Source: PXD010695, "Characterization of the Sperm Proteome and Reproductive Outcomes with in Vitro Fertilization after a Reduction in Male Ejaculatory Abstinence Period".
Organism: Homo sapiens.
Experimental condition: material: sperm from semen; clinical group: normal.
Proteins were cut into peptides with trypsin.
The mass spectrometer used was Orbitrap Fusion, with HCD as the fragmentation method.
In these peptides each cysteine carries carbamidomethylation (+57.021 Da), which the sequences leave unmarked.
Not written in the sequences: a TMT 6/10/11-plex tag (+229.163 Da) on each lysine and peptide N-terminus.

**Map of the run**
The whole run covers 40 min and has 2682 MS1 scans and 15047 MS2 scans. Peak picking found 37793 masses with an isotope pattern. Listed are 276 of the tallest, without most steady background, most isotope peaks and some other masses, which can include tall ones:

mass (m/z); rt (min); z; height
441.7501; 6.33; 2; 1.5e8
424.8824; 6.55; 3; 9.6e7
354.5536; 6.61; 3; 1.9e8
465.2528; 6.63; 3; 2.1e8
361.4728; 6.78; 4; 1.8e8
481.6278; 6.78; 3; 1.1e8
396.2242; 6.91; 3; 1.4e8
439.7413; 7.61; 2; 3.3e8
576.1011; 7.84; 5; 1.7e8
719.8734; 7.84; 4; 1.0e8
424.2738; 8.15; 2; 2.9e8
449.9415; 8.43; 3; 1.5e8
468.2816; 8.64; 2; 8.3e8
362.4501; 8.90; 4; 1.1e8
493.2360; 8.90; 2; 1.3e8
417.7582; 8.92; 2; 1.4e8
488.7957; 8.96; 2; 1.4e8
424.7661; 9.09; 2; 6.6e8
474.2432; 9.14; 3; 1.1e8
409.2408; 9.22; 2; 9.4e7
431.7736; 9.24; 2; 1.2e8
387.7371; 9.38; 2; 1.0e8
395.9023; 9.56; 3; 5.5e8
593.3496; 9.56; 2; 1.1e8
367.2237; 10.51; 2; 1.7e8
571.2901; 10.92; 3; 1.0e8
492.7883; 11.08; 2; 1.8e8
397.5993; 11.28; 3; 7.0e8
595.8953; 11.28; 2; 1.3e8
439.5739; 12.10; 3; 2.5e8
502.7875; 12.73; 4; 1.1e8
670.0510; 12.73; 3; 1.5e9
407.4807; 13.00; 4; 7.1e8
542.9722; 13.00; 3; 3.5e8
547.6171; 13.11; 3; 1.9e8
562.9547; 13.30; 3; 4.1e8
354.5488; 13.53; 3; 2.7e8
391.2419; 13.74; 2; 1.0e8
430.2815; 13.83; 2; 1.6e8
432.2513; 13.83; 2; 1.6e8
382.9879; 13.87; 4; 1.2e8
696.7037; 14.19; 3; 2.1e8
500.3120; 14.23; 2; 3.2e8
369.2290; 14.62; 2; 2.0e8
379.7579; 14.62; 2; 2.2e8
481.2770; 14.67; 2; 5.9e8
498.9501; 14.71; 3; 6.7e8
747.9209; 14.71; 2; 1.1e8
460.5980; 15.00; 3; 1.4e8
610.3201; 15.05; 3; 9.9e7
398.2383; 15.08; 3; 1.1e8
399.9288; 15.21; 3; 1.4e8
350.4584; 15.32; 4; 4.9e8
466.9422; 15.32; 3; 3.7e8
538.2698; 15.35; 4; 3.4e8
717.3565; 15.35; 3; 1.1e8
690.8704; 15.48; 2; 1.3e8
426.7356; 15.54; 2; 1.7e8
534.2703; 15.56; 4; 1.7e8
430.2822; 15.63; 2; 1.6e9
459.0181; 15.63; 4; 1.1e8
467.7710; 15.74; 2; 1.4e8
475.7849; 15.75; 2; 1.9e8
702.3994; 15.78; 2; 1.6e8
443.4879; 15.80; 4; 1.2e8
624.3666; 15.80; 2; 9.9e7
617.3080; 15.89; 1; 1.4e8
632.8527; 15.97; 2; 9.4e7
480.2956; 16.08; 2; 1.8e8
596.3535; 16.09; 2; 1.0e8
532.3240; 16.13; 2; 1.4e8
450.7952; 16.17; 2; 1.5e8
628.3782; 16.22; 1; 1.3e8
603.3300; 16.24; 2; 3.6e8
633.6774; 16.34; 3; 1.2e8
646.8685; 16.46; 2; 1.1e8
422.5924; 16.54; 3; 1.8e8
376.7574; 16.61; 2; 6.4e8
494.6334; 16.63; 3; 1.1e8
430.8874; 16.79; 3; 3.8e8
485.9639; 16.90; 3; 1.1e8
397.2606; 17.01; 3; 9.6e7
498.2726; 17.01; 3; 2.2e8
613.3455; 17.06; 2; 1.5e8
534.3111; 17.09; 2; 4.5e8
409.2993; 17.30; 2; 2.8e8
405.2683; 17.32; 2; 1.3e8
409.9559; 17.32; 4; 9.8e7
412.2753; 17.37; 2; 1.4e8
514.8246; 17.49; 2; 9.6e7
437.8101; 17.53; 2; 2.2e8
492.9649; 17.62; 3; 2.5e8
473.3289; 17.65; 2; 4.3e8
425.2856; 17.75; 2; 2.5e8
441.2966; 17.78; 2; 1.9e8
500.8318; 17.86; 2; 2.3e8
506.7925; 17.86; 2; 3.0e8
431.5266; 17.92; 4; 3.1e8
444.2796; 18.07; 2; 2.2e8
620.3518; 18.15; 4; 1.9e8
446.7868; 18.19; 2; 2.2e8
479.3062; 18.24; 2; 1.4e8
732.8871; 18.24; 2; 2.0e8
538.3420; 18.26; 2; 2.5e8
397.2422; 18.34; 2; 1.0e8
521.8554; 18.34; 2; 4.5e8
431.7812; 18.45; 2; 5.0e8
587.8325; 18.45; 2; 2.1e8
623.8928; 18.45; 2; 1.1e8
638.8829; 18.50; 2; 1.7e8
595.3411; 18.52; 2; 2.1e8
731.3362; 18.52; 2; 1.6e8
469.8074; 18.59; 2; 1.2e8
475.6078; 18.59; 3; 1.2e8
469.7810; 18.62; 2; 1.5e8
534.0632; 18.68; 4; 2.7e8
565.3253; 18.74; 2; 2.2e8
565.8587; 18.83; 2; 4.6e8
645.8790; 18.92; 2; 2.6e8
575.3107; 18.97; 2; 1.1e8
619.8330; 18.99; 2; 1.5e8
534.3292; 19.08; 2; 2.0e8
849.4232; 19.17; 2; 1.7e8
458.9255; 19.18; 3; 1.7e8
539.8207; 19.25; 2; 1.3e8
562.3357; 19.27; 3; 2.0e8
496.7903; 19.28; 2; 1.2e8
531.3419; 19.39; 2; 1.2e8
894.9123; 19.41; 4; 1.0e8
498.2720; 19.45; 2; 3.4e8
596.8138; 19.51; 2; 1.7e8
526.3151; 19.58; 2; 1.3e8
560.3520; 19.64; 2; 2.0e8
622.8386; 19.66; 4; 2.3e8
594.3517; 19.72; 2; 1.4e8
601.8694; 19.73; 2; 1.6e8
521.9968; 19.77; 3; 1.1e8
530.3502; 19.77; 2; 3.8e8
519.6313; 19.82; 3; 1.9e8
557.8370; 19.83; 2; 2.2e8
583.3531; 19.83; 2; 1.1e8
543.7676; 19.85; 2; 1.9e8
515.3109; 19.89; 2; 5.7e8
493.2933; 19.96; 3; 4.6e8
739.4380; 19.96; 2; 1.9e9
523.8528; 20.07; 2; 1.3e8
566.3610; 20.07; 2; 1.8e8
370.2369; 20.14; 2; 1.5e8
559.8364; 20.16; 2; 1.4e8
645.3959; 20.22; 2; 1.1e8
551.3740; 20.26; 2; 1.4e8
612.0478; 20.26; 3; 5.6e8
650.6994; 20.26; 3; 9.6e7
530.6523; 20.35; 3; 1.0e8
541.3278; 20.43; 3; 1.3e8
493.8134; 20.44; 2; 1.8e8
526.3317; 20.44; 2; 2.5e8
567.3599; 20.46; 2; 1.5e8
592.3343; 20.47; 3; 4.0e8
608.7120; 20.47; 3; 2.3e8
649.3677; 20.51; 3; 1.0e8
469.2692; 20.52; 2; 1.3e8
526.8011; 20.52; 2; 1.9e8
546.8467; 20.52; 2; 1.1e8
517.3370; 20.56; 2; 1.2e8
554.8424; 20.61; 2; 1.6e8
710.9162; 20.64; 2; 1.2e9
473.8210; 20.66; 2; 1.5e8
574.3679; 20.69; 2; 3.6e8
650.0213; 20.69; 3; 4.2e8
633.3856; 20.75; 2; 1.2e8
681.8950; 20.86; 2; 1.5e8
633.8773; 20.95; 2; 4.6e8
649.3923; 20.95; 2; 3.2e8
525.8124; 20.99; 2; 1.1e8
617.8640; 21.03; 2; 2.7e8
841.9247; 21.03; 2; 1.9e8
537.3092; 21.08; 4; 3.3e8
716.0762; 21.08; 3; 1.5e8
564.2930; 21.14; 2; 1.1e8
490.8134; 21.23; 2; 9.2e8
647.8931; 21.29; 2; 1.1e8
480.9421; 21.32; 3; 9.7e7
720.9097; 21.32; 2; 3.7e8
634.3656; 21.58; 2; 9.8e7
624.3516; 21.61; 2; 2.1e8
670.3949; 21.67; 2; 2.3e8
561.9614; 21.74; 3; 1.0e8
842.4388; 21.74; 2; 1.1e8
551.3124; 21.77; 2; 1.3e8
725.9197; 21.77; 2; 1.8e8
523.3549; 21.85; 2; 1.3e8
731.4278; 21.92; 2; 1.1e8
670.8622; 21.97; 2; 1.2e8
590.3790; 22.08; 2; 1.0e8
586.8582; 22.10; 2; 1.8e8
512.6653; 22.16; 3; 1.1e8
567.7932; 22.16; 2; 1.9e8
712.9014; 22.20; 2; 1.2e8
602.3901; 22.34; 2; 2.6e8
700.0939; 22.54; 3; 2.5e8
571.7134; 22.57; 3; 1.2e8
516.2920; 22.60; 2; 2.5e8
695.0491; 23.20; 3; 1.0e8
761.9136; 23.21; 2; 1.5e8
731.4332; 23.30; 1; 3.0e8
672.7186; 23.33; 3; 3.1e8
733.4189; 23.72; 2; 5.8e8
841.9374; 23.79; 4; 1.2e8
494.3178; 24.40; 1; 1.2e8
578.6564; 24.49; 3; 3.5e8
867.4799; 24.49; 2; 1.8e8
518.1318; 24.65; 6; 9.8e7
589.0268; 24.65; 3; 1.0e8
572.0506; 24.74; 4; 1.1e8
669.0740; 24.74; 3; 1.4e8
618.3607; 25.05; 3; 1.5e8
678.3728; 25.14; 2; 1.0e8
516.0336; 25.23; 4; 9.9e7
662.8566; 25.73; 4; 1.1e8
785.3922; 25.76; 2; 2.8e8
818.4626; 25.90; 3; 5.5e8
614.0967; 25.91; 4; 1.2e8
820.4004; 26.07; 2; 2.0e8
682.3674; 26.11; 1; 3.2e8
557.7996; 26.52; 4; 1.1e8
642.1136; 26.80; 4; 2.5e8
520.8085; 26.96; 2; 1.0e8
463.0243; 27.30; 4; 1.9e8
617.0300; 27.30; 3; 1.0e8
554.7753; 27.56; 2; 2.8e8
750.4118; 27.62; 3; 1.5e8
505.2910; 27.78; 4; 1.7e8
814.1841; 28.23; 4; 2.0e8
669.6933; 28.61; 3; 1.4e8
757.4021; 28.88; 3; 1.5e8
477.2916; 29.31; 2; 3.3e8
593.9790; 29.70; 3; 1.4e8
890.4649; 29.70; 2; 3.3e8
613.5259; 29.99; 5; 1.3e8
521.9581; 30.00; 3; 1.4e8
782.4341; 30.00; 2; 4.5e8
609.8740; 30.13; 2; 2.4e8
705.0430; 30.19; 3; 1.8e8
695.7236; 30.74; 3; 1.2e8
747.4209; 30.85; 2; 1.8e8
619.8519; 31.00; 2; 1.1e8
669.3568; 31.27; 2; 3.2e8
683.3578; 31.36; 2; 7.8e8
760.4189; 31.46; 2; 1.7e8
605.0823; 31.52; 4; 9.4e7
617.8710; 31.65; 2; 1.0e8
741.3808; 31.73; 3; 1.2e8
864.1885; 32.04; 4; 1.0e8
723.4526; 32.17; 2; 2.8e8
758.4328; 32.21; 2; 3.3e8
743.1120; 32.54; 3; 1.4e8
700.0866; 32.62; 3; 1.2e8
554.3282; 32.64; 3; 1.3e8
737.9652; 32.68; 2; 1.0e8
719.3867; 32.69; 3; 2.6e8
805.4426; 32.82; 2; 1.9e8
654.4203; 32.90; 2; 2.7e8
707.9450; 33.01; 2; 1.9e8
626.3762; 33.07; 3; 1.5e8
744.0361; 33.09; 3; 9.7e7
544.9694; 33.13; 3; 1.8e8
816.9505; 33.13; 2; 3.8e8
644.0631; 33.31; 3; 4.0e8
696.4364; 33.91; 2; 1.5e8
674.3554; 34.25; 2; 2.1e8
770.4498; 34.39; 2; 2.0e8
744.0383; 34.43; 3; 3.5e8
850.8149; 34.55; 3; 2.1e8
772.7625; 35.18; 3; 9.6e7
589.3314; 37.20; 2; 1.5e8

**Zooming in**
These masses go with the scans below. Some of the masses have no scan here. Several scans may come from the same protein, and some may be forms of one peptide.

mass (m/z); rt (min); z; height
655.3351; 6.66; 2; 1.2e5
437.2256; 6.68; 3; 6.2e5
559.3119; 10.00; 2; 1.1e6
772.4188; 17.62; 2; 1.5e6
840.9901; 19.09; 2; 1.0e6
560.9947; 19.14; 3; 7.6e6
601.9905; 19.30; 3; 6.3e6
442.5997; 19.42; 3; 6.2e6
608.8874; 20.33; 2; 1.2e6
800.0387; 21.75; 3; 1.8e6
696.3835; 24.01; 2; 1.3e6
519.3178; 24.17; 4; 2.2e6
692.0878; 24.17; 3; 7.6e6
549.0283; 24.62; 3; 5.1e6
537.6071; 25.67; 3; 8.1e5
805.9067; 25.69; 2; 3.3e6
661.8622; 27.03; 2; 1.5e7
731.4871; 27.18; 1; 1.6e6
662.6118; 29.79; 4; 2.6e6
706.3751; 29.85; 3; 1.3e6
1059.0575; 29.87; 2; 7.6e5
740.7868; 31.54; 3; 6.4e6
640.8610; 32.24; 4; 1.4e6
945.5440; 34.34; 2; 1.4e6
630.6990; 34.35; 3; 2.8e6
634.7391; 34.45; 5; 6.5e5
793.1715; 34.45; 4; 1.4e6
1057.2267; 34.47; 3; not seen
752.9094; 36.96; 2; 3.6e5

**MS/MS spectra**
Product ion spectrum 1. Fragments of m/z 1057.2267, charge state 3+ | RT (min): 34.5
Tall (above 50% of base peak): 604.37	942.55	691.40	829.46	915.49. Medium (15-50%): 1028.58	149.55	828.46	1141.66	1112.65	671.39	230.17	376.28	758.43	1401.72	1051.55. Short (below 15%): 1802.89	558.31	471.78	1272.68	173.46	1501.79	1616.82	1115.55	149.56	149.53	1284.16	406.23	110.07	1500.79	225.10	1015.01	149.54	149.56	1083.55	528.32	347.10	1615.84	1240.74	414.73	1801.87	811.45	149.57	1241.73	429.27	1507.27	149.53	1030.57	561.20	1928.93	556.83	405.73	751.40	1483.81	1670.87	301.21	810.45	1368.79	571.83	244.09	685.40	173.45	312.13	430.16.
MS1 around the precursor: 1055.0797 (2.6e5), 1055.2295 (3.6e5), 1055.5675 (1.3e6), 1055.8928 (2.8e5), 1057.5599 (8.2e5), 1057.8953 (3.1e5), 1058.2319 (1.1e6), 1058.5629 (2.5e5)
Candidate: AQELSALLGCEVDADQVILSHSPMK
Conf.: almost certain, 99%
Source protein: Haloacid dehalogenase-like hydrolase domain-containing 5 (HDHD5, Q9BXW7)
Annotated peaks:
- 110.07: immonium H
- 225.10: int. SH
- 230.17: tag ion
- 244.09: int. DQ
- 301.21: b1
- 312.13: int. SHS
- 347.10: int. GCE
- 376.28: y1
- 405.73: y5-H2O++
- 414.73: y5++
- 429.27: b2
- 430.16: int. DADQ
- 558.31: b3
- 604.37: y3
- 671.39: b4
- 691.40: y4
- 758.43: b5
- 810.45: y5-H2O
- 811.45: b6-H2O
- 828.46: y5
- 829.46: b6
- 915.49: y6
- 942.55: b7
- 1028.58: y7
- 1051.55: parent-NH3+++
- 1112.65: b9
- 1141.66: y8
- 1272.68: b10
- 1368.79: y10
- 1401.72: b11
- 1483.81: y11
- 1500.79: b12
- 1501.79: b12 M+1
- 1801.87: b15

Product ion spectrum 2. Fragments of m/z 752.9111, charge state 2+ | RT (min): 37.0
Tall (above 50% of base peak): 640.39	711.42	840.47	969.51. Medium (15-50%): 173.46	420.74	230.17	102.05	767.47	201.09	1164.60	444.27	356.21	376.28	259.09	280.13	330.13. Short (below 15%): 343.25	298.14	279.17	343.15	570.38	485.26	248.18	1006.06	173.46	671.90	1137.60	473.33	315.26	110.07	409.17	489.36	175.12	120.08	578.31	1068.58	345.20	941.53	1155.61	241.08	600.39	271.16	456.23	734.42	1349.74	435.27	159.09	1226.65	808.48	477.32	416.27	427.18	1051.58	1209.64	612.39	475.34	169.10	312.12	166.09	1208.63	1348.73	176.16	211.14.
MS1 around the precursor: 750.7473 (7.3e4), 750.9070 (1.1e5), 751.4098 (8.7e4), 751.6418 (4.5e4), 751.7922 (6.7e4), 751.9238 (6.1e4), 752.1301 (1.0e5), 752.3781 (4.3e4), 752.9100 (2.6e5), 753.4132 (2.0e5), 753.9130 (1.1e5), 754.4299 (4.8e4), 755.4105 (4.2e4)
Candidate: DVPVAEEVSALF
Conf.: almost certain, 99%
Source protein: AP-3 complex subunit delta-1 (AP3D1, O14617)
Annotated peaks:
- 102.05: immonium E
- 120.08: immonium F
- 166.09: y1
- 201.09: int. AE
- 230.17: tag ion
- 241.08: int. EE-H2O
- 259.09: int. EE
- 279.17: y2
- 312.12: int. AEE-H2O
- 330.13: int. AEE
- 345.20: b1
- 416.27: a2
- 444.27: b2
- 612.39: a4
- 640.39: b4
- 711.42: b5
- 840.47: b6
- 969.51: b7
- 1068.58: b8
- 1137.60: b9-H2O
- 1155.61: b9
- 1208.63: b10-H2O
- 1209.64: b10-H2O M+1
- 1226.65: b10

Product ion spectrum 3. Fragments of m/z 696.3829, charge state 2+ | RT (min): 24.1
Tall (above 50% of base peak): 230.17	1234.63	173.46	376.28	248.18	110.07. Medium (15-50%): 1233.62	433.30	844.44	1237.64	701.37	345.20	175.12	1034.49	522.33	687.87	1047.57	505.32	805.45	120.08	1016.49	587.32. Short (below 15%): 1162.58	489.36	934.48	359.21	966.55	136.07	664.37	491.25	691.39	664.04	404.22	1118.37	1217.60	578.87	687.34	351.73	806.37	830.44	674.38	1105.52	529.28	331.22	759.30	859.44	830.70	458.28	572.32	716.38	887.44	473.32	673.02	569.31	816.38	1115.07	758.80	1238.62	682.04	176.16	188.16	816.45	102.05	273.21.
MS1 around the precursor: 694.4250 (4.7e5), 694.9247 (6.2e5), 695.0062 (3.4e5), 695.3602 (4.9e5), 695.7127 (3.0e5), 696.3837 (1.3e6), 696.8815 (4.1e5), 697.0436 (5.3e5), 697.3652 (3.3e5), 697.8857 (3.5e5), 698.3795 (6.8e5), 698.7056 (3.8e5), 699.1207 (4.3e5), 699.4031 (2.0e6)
Candidate: DLENWEK
Conf.: almost certain, 99%
Source protein: RNA polymerase II-associated protein 3 (RPAP3, Q9H6T3)
Annotated peaks:
- 102.05: immonium E
- 230.17: tag ion
- 345.20: b1
- 376.28: y1
- 458.28: b2
- 505.32: y2
- 569.31: b3-H2O
- 587.32: b3
- 674.38: y3-NH3
- 687.87: parent-NH3++
- 691.39: y3
- 701.37: b4
- 805.45: y4
- 887.44: b5
- 934.48: y5
- 1016.49: b6
- 1047.57: y6

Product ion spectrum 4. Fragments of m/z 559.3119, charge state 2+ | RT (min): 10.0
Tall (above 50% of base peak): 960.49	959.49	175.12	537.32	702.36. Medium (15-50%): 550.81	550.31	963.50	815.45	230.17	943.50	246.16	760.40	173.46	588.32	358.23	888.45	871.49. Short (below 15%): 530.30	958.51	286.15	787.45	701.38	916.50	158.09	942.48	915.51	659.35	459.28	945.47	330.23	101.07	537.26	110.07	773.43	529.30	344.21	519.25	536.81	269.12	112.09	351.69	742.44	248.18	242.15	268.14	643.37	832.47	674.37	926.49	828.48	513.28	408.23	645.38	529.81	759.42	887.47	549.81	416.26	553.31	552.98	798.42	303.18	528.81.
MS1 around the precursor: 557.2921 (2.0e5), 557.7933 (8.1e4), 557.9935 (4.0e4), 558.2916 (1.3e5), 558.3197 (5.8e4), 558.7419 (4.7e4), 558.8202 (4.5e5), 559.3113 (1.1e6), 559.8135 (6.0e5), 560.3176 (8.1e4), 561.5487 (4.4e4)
Candidate: QTENLQR
Conf.: almost certain, 99%
Source protein: Exocyst complex component 7 (EXOC7, Q9UPT5)
Annotated peaks:
- 101.07: immonium Q
- 112.09: immonium R-NH3
- 158.09: y1-NH3
- 175.12: y1
- 230.17: tag ion
- 242.15: int. LQ
- 286.15: y2-NH3
- 303.18: y2
- 330.23: a1
- 358.23: b1
- 416.26: y3
- 459.28: b2
- 513.28: y4-NH3
- 530.30: y4
- 550.31: parent-H2O++
- 550.81: parent-H2O++ M+1
- 588.32: b3
- 659.35: y5
- 674.37: a4
- 702.36: b4
- 760.40: y6
- 787.45: a5
- 798.42: b5-NH3
- 815.45: b5
- 915.51: a6
- 916.50: a6 M+1
- 926.49: b6-NH3
- 943.50: b6

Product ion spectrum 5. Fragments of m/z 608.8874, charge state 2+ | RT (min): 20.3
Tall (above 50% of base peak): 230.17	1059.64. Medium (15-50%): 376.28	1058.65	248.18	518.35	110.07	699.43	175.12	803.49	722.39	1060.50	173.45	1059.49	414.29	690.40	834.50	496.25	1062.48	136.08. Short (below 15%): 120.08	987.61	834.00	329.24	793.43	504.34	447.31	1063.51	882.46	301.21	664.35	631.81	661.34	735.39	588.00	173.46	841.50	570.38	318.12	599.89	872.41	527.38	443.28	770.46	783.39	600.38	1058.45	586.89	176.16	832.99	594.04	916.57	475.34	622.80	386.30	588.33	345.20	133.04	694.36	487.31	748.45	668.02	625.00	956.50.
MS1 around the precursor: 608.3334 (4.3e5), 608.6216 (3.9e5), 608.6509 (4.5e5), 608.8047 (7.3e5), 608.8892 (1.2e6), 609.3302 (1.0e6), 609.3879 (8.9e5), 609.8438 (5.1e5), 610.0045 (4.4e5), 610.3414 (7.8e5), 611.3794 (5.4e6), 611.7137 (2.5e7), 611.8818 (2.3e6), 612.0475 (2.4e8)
Candidate: LAGLEGAK
Conf.: about even, 45%
Not ruled out: LALGEGAK - less likely, 10%
These differ by one swap of neighbours.
Source protein: ETS translocation variant 2 (ETV2, O00321), if the peptide is right
Annotated peaks (top candidate):
- 230.17: tag ion
- 376.28: y1
- 386.30: a2
- 414.29: b2
- 447.31: y2
- 487.31: y3-NH3
- 504.34: y3
- 770.46: b6
- 803.49: y6
- 841.50: b7

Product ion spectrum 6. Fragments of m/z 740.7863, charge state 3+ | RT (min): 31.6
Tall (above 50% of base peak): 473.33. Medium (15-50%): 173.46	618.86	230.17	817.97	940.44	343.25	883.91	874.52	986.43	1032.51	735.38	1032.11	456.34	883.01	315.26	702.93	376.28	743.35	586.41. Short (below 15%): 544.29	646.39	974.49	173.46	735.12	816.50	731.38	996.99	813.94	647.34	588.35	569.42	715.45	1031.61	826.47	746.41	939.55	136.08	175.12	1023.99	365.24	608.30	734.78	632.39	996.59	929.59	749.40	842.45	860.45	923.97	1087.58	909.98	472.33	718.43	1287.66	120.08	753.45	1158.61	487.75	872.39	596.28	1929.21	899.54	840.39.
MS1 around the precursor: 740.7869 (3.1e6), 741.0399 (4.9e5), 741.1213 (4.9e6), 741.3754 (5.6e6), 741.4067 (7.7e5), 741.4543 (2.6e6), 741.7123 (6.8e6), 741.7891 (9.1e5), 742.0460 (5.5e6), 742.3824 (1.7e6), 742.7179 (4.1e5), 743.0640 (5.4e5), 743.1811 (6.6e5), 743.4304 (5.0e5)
Candidate: unidentified
Some peaks fit a peptide that may have been co-isolated: SGCIVNNLAEFTVDPK [z=3] - y1 376.28, y2 473.33, y3 588.35, b4 647.34, b5 746.41, b6 860.45, b7 974.49, b8 1087.58, b9 1158.61, b10 1287.66

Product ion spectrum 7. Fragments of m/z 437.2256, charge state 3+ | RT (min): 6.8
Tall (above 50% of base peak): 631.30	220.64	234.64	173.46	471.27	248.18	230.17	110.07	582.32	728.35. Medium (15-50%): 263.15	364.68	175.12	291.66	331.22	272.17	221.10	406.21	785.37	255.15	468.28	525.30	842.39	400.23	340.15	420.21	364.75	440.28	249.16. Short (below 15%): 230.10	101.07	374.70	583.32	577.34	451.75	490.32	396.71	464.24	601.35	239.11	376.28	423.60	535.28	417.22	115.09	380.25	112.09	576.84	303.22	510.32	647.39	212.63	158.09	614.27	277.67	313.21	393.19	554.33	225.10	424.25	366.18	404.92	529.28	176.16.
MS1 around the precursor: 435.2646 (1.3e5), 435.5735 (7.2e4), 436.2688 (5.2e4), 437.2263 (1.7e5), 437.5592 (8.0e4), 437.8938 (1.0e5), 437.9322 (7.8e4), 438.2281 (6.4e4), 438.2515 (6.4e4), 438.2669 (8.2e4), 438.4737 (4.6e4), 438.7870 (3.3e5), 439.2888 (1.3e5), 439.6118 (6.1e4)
Candidate: THGGPCAQPR
Conf.: almost certain, 99%
Source protein: Stabilizer of axonemal microtubules 3 (SAXO3, A0A1B0GTJ6)
Annotated peaks:
- 101.07: immonium Q
- 110.07: immonium H
- 112.09: immonium R-NH3
- 158.09: y1-NH3
- 175.12: y1
- 230.17: tag ion
- 234.64: b2++
- 255.15: y2-NH3
- 263.15: b3++
- 272.17: y2
- 291.66: b4++
- 303.22: a1
- 331.22: b1
- 364.68: y6++
- 393.19: y7++
- 400.23: y3
- 420.21: b6++
- 440.28: a2
- 468.28: b2
- 471.27: y4
- 525.30: b3
- 554.33: a4
- 582.32: b4
- 614.27: y5-NH3
- 631.30: y5
- 728.35: y6
- 785.37: y7
- 842.39: y8

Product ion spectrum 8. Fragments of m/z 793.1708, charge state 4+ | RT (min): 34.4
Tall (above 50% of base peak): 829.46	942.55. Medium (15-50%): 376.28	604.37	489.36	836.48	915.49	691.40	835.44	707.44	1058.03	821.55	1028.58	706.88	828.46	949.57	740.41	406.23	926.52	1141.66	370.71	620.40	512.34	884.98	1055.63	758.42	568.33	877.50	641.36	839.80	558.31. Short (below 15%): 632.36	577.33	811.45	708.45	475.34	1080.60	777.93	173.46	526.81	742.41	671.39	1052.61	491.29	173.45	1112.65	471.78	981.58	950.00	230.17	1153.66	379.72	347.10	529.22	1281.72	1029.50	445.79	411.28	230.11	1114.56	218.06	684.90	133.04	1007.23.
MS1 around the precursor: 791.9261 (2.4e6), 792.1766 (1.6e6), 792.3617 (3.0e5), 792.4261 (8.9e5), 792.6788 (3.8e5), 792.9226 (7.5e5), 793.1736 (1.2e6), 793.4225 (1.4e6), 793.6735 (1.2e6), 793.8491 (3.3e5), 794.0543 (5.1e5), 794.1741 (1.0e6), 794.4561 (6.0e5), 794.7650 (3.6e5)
The same neutral mass as scan 1, at another charge and at about the same time. Shared peaks include that scan's b9, y1, y3, y4, y5, y6, y7 and y8.
Candidate: AQELSALLGCEVDADQVILSHSPMK
Conf.: almost certain, 99%
Source protein: Haloacid dehalogenase-like hydrolase domain-containing 5 (HDHD5, Q9BXW7)
Annotated peaks:
- 133.04: immonium C(cam)
- 218.06: int. GC
- 230.17: tag ion
- 347.10: int. GCE
- 376.28: y1
- 558.31: b3
- 604.37: y3
- 671.39: b4
- 684.90: y10++
- 691.40: y4
- 740.41: b5-H2O
- 742.41: y11++
- 758.42: b5
- 777.93: y12++
- 811.45: b6-H2O
- 828.46: y5
- 829.46: b6
- 835.44: y13++
- 884.98: y14++
- 915.49: y6
- 942.55: b7
- 1028.58: y7
- 1029.50: y16++
- 1055.63: b8
- 1058.03: y17++
- 1112.65: b9
- 1114.56: y18++
- 1141.66: y8

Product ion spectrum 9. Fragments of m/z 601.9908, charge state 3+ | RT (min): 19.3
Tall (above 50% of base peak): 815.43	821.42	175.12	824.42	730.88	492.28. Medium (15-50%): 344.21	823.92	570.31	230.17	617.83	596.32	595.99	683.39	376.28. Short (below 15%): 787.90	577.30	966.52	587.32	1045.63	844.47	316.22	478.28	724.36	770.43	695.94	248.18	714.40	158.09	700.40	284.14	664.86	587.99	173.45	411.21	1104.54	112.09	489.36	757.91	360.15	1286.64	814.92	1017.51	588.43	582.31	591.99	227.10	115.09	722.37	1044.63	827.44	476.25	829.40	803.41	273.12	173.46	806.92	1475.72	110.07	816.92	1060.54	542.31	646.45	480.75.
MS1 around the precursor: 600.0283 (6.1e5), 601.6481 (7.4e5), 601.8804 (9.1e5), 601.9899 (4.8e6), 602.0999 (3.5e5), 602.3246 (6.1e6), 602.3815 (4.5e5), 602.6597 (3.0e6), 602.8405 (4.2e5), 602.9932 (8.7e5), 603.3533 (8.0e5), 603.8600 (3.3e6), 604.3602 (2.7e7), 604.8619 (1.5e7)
Candidate: NPELSGRPFTVSDR
Conf.: almost certain, 99%
Source protein: Stabilizer of axonemal microtubules 3 (SAXO3, A0A1B0GTJ6)
Annotated peaks:
- 112.09: immonium R-NH3
- 158.09: y1-NH3
- 175.12: y1
- 227.10: int. PE
- 230.17: tag ion
- 273.12: y2-NH3
- 316.22: a1
- 344.21: b1
- 360.15: y3-NH3
- 411.21: y7++
- 476.25: y4
- 480.75: y8-NH3++
- 492.28: b7++
- 542.31: a3
- 570.31: b3
- 577.30: y5
- 595.99: parent-H2O+++
- 596.32: parent-NH3+++
- 617.83: y11++
- 664.86: b10++
- 683.39: b4
- 714.40: b11++
- 722.37: y13-NH3++
- 724.36: y6
- 730.88: y13++
- 757.91: b12++
- 770.43: b5
- 803.41: y7-H2O
- 806.92: b13-NH3++
- 815.43: b13++
- 821.42: y7
- 827.44: b6
- 966.52: b7-NH3
- 1017.51: y9-NH3
- 1104.54: y10-NH3

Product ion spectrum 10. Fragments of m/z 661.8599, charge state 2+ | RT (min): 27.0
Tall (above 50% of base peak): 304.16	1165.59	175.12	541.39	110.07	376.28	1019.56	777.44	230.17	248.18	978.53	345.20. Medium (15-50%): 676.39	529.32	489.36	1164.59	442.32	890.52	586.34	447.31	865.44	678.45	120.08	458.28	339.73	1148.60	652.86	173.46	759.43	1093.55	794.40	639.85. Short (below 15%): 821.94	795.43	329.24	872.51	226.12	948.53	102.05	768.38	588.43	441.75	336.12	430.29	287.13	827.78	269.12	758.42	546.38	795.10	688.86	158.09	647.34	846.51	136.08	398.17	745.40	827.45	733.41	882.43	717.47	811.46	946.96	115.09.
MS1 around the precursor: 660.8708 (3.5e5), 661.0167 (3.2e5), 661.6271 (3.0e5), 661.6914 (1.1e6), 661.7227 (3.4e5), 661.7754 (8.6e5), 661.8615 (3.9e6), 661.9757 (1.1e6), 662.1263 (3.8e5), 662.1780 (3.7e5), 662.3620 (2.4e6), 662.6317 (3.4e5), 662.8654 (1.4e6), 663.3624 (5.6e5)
Candidate: DLAFTLEER
Conf.: almost certain, 99%
Source protein: NADP-dependent malic enzyme (ME1, P48163)
Annotated peaks:
- 102.05: immonium E
- 120.08: immonium F
- 158.09: y1-NH3
- 175.12: y1
- 230.17: tag ion
- 287.13: y2-NH3
- 304.16: y2
- 345.20: b1
- 430.29: a2
- 458.28: b2
- 529.32: b3
- 647.34: y5
- 652.86: parent-H2O++
- 676.39: b4
- 759.43: b5-H2O
- 777.44: b5
- 794.40: y6
- 865.44: y7
- 872.51: b6-H2O
- 890.52: b6
- 978.53: y8
- 1019.56: b7
- 1148.60: b8

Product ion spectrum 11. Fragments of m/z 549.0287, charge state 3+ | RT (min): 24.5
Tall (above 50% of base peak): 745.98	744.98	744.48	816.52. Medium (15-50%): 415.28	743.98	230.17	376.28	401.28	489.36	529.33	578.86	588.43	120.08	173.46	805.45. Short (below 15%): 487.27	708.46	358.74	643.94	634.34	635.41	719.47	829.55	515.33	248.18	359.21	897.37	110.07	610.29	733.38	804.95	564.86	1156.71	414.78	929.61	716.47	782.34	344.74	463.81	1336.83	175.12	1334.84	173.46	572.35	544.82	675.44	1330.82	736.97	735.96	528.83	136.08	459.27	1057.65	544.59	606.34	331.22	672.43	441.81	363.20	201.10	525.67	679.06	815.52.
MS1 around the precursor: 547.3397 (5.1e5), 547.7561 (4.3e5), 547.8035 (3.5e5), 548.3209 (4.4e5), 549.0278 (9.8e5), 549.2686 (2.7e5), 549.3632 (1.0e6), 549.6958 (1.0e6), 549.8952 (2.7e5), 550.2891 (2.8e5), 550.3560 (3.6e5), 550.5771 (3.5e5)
Candidate: EKLPMVLK
Conf.: almost certain, 99%
Source protein: Signal peptide peptidase-like 2B (SPPL2B, Q8TCT7)
Annotated peaks:
- 230.17: tag ion
- 331.22: a1
- 358.74: b2++
- 359.21: b1
- 376.28: y1
- 415.28: b3++
- 463.81: b4++
- 489.36: y2
- 529.33: b5++
- 578.86: b6++
- 588.43: y3
- 635.41: b7++
- 643.94: y7++
- 716.47: b2
- 719.47: y4
- 816.52: y5
- 829.55: b3
- 929.61: y6
- 1057.65: b5
- 1156.71: b6

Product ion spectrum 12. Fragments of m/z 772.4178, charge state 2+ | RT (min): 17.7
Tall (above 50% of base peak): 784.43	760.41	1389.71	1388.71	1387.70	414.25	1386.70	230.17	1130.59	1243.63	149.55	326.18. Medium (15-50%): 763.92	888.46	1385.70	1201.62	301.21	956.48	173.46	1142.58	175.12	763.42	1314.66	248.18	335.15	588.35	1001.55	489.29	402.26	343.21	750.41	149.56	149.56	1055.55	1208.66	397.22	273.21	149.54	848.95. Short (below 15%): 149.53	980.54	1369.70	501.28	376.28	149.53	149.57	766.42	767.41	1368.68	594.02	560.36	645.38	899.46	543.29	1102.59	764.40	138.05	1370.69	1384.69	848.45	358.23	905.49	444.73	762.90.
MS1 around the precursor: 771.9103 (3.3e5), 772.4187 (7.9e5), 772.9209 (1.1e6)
Candidate: ATSVGDQLEAPAR
Conf.: almost certain, 99%
Source protein: Phospholipid-transporting ATPase IB (ATP8A2, Q9NTI2)
Annotated peaks:
- 175.12: y1
- 230.17: tag ion
- 273.21: a1
- 301.21: b1
- 326.18: y3-NH3
- 343.21: y3
- 397.22: y4-NH3
- 402.26: b2
- 414.25: y4
- 489.29: b3
- 543.29: y5
- 560.36: a4
- 588.35: b4
- 645.38: b5
- 760.41: b6
- 763.42: parent-H2O++
- 763.92: parent-H2O++ M+1
- 766.42: y7-H2O
- 767.41: y7-NH3
- 784.43: y7
- 888.46: b7
- 899.46: y8
- 956.48: y9
- 1001.55: b8
- 1055.55: y10
- 1102.59: a9
- 1130.59: b9
- 1142.58: y11
- 1201.62: b10
- 1243.63: y12

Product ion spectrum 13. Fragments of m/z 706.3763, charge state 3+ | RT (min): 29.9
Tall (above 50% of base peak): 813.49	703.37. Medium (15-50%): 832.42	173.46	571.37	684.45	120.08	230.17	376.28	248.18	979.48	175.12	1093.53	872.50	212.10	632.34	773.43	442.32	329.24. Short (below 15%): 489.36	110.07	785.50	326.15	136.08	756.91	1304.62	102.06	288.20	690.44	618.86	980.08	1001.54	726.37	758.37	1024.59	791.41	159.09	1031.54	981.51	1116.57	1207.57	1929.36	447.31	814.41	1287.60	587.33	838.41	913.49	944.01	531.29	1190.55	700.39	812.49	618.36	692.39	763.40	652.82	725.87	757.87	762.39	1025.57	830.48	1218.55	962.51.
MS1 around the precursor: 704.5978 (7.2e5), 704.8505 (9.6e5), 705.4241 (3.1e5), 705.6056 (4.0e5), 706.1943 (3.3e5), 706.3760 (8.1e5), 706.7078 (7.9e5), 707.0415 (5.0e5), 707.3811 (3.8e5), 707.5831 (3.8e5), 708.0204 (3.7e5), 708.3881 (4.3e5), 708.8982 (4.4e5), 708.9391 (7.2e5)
Candidate: VLELEPNNFEATNELR
Conf.: almost certain, 99%
Source protein: RNA polymerase II-associated protein 3 (RPAP3, Q9H6T3)
Annotated peaks:
- 102.06: immonium E
- 120.08: immonium F
- 175.12: y1
- 212.10: int. PN
- 230.17: tag ion
- 288.20: y2
- 326.15: int. PNN
- 329.24: b1
- 442.32: b2
- 531.29: y4
- 571.37: b3
- 632.34: y5
- 652.82: y11++
- 684.45: b4
- 703.37: y6
- 785.50: a5
- 813.49: b5
- 814.41: y7-H2O
- 832.42: y7
- 979.48: y8
- 1024.59: b7
- 1093.53: y9
- 1190.55: y10-NH3
- 1207.57: y10
- 1287.60: y11-NH3
- 1304.62: y11

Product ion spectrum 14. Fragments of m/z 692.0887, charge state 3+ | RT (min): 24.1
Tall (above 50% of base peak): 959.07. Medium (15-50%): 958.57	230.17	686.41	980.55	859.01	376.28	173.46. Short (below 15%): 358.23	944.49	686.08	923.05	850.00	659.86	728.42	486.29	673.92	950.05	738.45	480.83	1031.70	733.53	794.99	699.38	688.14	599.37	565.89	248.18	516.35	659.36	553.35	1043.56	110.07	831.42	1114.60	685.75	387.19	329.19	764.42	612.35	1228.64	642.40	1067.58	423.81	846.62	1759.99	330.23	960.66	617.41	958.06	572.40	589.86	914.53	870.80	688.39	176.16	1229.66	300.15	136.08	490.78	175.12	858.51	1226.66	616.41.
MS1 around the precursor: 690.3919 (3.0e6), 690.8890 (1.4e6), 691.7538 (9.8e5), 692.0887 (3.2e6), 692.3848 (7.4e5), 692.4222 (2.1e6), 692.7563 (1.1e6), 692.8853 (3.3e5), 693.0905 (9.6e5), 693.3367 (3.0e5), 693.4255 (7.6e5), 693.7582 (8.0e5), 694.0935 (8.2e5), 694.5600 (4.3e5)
Candidate: QQIESEVANLKK
Conf.: almost certain, 99%
Source protein: COP9 signalosome complex subunit 7a (COPS7A, Q9UBW8)
Annotated peaks:
- 230.17: tag ion
- 300.15: int. EVA
- 330.23: a1
- 358.23: b1
- 376.28: y1
- 387.19: int. SEVA
- 423.81: y3++
- 480.83: y4++
- 486.29: b2
- 516.35: y5++
- 565.89: y6++
- 599.37: b3
- 673.92: y8++
- 686.08: parent-H2O+++
- 686.41: parent-NH3+++
- 728.42: b4
- 733.53: y2
- 738.45: y9++
- 794.99: y10++
- 846.62: y3
- 850.00: b11++
- 859.01: y11++
- 944.49: b6
- 960.66: y4
- 1031.70: y5
- 1043.56: b7
- 1114.60: b8
- 1228.64: b9

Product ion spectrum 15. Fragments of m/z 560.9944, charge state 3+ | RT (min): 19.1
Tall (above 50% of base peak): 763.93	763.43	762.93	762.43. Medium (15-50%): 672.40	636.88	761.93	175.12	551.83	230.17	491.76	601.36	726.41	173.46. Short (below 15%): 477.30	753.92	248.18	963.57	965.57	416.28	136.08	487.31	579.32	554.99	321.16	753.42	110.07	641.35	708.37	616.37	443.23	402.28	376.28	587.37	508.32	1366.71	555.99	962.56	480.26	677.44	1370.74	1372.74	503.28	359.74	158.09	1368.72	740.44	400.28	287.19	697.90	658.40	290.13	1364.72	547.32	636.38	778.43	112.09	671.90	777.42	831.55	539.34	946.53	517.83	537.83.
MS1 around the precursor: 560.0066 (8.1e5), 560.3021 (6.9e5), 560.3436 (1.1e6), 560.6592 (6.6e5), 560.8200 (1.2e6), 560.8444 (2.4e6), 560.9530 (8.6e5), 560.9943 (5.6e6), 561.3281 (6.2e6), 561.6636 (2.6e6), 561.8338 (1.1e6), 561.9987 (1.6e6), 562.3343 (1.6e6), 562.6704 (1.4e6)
Candidate: GLSKEEVAAYR
Conf.: almost certain, 99%
Source protein: Tetratricopeptide repeat protein 29 (TTC29, Q8NA56)
Annotated peaks:
- 112.09: immonium R-NH3
- 136.08: immonium Y
- 158.09: y1-NH3
- 175.12: y1
- 230.17: tag ion
- 287.19: b1
- 321.16: y2-NH3
- 400.28: b2
- 480.26: y4
- 487.31: b3
- 551.83: b6++
- 554.99: parent-H2O+++
- 579.32: y5
- 601.36: b7++
- 636.88: b8++
- 641.35: y9++
- 672.40: b9++
- 697.90: y10++
- 708.37: y6
- 753.92: b10++

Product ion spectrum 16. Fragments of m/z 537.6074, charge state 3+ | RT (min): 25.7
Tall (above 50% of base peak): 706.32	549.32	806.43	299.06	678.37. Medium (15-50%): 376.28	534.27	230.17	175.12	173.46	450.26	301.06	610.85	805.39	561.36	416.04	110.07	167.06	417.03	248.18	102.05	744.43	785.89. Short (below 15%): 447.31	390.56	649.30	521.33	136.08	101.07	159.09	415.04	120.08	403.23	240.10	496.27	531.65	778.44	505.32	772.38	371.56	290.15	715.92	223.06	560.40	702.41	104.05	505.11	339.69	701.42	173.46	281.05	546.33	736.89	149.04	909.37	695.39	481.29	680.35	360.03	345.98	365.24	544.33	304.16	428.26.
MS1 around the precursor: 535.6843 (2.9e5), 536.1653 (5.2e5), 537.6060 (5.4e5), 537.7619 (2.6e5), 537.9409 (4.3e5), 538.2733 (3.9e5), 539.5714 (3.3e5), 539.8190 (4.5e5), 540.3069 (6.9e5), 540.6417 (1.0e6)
Candidate: YGVEQVGDMIDR
Conf.: almost certain, 99%
Source protein: Exocyst complex component 7 (EXOC7, Q9UPT5)
Annotated peaks:
- 101.07: immonium Q
- 102.05: immonium E
- 104.05: immonium M
- 136.08: immonium Y
- 175.12: y1
- 230.17: tag ion
- 290.15: y2
- 365.24: a1
- 403.23: y3
- 450.26: b2
- 521.33: a3
- 534.27: y4
- 549.32: b3
- 649.30: y5
- 678.37: b4
- 706.32: y6
- 805.39: y7
- 806.43: b5

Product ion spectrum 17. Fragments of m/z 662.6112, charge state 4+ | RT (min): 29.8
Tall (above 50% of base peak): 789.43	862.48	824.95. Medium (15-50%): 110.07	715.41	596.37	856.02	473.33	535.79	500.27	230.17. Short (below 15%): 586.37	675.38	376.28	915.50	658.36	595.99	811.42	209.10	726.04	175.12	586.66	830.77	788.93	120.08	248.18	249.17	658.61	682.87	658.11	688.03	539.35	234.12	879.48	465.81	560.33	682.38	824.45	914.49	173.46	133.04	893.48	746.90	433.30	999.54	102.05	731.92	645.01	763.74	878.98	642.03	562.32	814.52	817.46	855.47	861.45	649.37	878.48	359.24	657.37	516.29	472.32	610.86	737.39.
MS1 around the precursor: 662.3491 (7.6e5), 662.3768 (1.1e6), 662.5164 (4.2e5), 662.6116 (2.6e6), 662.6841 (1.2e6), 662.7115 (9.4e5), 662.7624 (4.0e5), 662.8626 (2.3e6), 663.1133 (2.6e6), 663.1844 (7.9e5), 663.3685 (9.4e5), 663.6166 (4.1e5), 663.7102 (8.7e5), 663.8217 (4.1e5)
Candidate: FGQAEKTELDAHFENLLAR
Conf.: almost certain, 99%
Source protein: Endophilin-B2 (SH3GLB2, Q9NR46)
Annotated peaks:
- 102.05: immonium E
- 110.07: immonium H
- 120.08: immonium F
- 175.12: y1
- 209.10: int. AH
- 230.17: tag ion
- 359.24: y3
- 472.32: y4
- 500.27: y8++
- 535.79: y9++
- 560.33: b6++
- 562.32: b3
- 586.37: y5
- 595.99: b12+++
- 610.86: b7++
- 645.01: b13+++
- 658.11: parent-H2O++++
- 658.36: parent-NH3++++
- 658.61: parent-NH3++++ M+1
- 675.38: b8++
- 688.03: b14+++
- 715.41: y6
- 726.04: b15+++
- 731.92: b9++
- 763.74: b16+++
- 789.43: b10++
- 824.95: b11++
- 862.48: y7
- 893.48: b12++
- 999.54: y8

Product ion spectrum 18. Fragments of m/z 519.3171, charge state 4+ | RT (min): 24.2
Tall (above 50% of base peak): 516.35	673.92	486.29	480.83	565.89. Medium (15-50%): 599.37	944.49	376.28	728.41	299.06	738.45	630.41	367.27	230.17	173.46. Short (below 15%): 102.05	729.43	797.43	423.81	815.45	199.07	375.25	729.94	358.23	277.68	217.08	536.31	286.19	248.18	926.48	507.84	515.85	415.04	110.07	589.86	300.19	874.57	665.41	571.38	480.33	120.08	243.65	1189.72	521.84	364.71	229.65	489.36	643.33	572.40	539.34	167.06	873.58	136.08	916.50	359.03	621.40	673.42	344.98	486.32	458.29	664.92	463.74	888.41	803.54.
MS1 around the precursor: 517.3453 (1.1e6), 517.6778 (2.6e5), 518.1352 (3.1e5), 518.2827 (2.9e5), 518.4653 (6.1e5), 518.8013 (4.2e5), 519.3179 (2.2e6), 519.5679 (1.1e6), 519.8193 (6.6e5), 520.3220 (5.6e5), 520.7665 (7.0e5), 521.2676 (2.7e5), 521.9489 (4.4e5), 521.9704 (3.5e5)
Same neutral mass as scan 14, at another charge and at about the same time. Recurring here: scan 14's b6, y1, y3++, y4++, y5++, y6++, y8++ and y9++.
Candidate: QQIESEVANLKK
Conf.: almost certain, 99%
Source protein: COP9 signalosome complex subunit 7a (COPS7A, Q9UBW8)
Annotated peaks:
- 102.05: immonium E
- 199.07: int. ES-H2O
- 217.08: int. ES
- 230.17: tag ion
- 358.23: b1
- 367.27: y2++
- 376.28: y1
- 423.81: y3++
- 458.29: a2
- 480.83: y4++
- 486.29: b2
- 507.84: y5-NH3++
- 516.35: y5++
- 565.89: y6++
- 571.38: a3
- 599.37: b3
- 621.40: y7-H2O++
- 630.41: y7++
- 664.92: y8-H2O++
- 665.41: y8-NH3++
- 673.92: y8++
- 728.41: b4
- 738.45: y9++
- 797.43: b5-H2O
- 815.45: b5
- 916.50: a6
- 926.48: b6-H2O
- 944.49: b6

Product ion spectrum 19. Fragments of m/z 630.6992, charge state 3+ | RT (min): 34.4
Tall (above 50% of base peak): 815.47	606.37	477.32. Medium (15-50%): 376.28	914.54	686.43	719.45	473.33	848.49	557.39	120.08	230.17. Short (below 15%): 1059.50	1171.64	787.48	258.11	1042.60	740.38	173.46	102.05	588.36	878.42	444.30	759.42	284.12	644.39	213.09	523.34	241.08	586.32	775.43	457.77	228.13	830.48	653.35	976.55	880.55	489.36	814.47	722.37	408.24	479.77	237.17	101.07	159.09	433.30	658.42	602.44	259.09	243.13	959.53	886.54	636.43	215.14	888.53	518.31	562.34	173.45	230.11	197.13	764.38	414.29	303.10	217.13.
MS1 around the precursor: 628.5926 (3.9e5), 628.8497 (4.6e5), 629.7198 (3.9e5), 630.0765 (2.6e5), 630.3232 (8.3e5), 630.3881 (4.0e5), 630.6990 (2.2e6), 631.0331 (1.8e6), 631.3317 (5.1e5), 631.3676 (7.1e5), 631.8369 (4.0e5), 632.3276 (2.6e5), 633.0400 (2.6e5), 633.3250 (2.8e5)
Candidate: TLLEEVQELETK
Conf.: almost certain, 99%
Source protein: Phospholipid-transporting ATPase IB (ATP8A2, Q9NTI2)
Annotated peaks:
- 101.07: immonium Q
- 102.05: immonium E
- 215.14: int. LE-CO
- 228.13: int. VQ
- 230.11: int. QE-CO
- 230.17: tag ion
- 241.08: int. EE-H2O
- 243.13: int. LE
- 258.11: int. QE
- 259.09: int. EE
- 376.28: y1
- 444.30: b2
- 477.32: y2
- 479.77: y6-H2O++
- 557.39: b3
- 588.36: y3-H2O
- 606.37: y3
- 686.43: b4
- 719.45: y4
- 787.48: a5
- 815.47: b5
- 830.48: y5-H2O
- 848.49: y5
- 886.54: a6
- 914.54: b6
- 959.53: y6-NH3
- 976.55: y6
- 1042.60: b7
- 1171.64: b8

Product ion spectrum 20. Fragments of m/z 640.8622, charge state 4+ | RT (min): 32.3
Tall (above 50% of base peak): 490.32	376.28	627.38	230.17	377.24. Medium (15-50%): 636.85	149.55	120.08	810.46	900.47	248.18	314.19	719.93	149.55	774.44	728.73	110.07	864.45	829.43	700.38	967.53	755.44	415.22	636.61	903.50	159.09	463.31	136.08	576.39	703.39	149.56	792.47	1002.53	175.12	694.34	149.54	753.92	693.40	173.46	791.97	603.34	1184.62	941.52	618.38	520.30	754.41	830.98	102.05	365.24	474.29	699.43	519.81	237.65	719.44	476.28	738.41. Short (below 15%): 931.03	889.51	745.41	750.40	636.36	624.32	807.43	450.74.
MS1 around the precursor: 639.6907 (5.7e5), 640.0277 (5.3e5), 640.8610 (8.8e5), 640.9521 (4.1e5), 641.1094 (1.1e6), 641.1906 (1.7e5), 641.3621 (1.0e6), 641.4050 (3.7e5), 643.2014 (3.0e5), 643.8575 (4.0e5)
Candidate: LMEFNLGTDKQTFLSK with an M+1 precursor
Conf.: about even, 40%
Not ruled out: LMEFNLGTDKQ[Deamidated]TFLSK - less likely, 35%; LMEFN[Deamidated]LGTDKQTFLSK - less likely, 15%
The extra dalton could be deamidation or an isotope peak.
Source protein: Exocyst complex component 5 (EXOC5, O00471)
Annotated peaks (top candidate):
- 102.05: immonium E
- 120.08: immonium F
- 230.17: tag ion
- 376.28: y1
- 463.31: y2
- 474.29: b2
- 576.39: y3
- 603.34: b3
- 636.36: parent-NH3++++
- 636.61: parent-NH3++++ M+1
- 636.85: parent-NH3++++ M+2
- 750.40: b4
- 791.97: y10++
- 792.47: y10++ M+1
- 864.45: b5

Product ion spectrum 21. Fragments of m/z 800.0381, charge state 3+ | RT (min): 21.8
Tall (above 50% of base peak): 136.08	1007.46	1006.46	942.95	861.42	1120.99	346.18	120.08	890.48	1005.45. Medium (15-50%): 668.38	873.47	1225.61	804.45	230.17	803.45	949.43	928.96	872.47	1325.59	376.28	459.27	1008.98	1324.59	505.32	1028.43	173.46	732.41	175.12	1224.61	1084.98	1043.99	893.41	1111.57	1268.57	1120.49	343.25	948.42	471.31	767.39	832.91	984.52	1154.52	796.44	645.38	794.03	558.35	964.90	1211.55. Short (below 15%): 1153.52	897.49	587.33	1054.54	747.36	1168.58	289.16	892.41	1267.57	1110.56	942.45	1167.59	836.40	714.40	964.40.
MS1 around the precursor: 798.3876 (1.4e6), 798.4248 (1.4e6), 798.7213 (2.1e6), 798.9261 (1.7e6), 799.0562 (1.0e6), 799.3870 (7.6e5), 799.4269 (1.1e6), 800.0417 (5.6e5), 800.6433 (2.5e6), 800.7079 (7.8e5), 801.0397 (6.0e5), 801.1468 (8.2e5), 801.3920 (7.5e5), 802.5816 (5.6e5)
Candidate: none found

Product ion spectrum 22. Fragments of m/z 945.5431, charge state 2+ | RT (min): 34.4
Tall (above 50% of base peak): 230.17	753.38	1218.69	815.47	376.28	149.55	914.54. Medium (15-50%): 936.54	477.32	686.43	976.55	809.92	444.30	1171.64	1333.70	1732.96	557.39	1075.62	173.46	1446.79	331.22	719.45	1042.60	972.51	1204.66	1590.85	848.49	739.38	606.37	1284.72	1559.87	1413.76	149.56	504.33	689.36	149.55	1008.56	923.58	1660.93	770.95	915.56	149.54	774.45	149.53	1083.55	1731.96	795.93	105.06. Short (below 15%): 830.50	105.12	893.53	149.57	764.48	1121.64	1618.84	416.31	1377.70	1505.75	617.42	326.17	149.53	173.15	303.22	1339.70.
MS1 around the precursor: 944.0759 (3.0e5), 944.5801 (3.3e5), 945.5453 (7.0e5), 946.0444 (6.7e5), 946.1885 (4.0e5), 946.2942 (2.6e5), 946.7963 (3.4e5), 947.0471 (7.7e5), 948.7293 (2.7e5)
The same neutral mass as scan 19, in a different charge state and at about the same time. Recurring here: that scan's b7, b8, y1, y2, y3, y4, y5 and y6.
Candidate: TLLEEVQELETK
Conf.: almost certain, 99%
Source protein: Phospholipid-transporting ATPase IB (ATP8A2, Q9NTI2)
Annotated peaks:
- 230.17: tag ion
- 303.22: a1
- 331.22: b1
- 376.28: y1
- 416.31: a2
- 444.30: b2
- 477.32: y2
- 557.39: b3
- 606.37: y3
- 686.43: b4
- 719.45: y4
- 815.47: b5
- 848.49: y5
- 914.54: b6
- 936.54: parent-H2O++
- 976.55: y6
- 1042.60: b7
- 1075.62: y7
- 1171.64: b8
- 1204.66: y8
- 1284.72: b9
- 1333.70: y9
- 1413.76: b10
- 1446.79: y10
- 1559.87: y11
Probably co-isolated: INDRFEFPEQLPLDEFLQK [z=3] - y2 504.33, y3 617.42, y4 764.48, y5 893.53, y6 1008.56, y7 1121.64, y8 1218.69, b9 1377.70, b10 1505.75, b11 1618.84

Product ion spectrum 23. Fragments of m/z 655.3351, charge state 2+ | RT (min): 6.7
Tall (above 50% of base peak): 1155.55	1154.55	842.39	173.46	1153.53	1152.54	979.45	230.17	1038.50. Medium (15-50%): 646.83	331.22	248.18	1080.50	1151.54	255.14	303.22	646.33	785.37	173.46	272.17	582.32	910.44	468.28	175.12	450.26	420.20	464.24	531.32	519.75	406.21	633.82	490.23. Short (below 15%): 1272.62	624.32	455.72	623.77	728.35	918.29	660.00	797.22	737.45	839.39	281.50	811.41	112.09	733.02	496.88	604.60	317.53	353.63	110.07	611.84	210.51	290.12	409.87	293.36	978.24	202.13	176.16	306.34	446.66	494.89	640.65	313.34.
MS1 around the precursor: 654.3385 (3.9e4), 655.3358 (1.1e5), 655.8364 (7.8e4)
The same neutral mass as scan 7, at another charge and at about the same time. Recurring here: scan 7's b2, b4, b6++, y1, y2, y6, y7 and y8.
Candidate: THGGPCAQPR
Conf.: almost certain, 99%
Source protein: Stabilizer of axonemal microtubules 3 (SAXO3, A0A1B0GTJ6)
Annotated peaks:
- 110.07: immonium H
- 112.09: immonium R-NH3
- 175.12: y1
- 230.17: tag ion
- 255.14: y2-NH3
- 272.17: y2
- 303.22: a1
- 331.22: b1
- 420.20: b6++
- 450.26: b2-H2O
- 455.72: b7++
- 468.28: b2
- 490.23: y9++
- 519.75: b8++
- 582.32: b4
- 646.33: parent-H2O++
- 646.83: parent-H2O++ M+1
- 728.35: y6
- 785.37: y7
- 811.41: a6
- 839.39: b6
- 842.39: y8
- 910.44: b7
- 979.45: y9
- 1038.50: b8

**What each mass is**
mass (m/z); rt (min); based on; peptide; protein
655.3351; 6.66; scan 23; THGGPCAQPR; SAXO3
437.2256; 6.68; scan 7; THGGPCAQPR; SAXO3
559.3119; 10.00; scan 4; QTENLQR; EXOC7
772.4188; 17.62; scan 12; ATSVGDQLEAPAR; ATP8A2
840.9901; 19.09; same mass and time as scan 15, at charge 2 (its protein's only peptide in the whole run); GLSKEEVAAYR; TTC29 (rests on one peptide)
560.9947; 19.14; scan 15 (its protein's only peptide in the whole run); GLSKEEVAAYR; TTC29 (rests on one peptide)
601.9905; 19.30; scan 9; NPELSGRPFTVSDR; SAXO3
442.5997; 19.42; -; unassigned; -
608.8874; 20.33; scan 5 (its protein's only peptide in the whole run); LAGLEGAK (only a guess); ETV2, if the peptide is right (rests on one peptide)
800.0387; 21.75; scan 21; unassigned; -
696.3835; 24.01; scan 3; DLENWEK; RPAP3
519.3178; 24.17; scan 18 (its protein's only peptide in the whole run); QQIESEVANLKK; COPS7A (rests on one peptide)
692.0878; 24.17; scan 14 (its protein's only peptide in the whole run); QQIESEVANLKK; COPS7A (rests on one peptide)
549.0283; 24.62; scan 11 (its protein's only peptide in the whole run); EKLPMVLK; SPPL2B (rests on one peptide)
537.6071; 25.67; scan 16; YGVEQVGDMIDR; EXOC7
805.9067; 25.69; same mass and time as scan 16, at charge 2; YGVEQVGDMIDR; EXOC7
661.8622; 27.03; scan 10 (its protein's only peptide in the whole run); DLAFTLEER; ME1 (rests on one peptide)
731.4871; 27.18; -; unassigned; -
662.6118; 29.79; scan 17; FGQAEKTELDAHFENLLAR; SH3GLB2
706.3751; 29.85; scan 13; VLELEPNNFEATNELR; RPAP3
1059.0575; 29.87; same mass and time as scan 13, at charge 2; VLELEPNNFEATNELR; RPAP3
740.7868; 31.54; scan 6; unassigned; -
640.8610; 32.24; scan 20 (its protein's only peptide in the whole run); LMEFNLGTDKQTFLSK with an M+1 precursor (uncertain); EXOC5 (rests on one peptide)
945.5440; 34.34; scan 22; TLLEEVQELETK; ATP8A2
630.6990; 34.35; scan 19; TLLEEVQELETK; ATP8A2
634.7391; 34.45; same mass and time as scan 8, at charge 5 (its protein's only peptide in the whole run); AQELSALLGCEVDADQVILSHSPMK; HDHD5 (rests on one peptide)
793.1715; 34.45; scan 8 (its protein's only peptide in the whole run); AQELSALLGCEVDADQVILSHSPMK; HDHD5 (rests on one peptide)
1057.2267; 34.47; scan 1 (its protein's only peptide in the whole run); AQELSALLGCEVDADQVILSHSPMK; HDHD5 (rests on one peptide)
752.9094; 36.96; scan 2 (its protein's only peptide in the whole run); DVPVAEEVSALF; AP3D1 (rests on one peptide)

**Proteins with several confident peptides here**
- Scans 3 and 13: 2 peptides of RNA polymerase II-associated protein 3 (RPAP3, Q9H6T3). These scans cover residues 27-33 and 227-242 of its 665 residues.
- Scans 4 and 16: 2 peptides of Exocyst complex component 7 (EXOC7, Q9UPT5). These scans cover residues 66-72 and 718-729 of its 735 residues.
- Scans 7, 9 and 23: 2 peptides of Stabilizer of axonemal microtubules 3 (SAXO3, A0A1B0GTJ6). These scans cover residues 86-95 and 176-189 of its 334 residues.
- Scans 12, 19 and 22: 2 peptides of Phospholipid-transporting ATPase IB (ATP8A2, Q9NTI2). These scans cover residues 44-56 and 1099-1110 of its 1188 residues.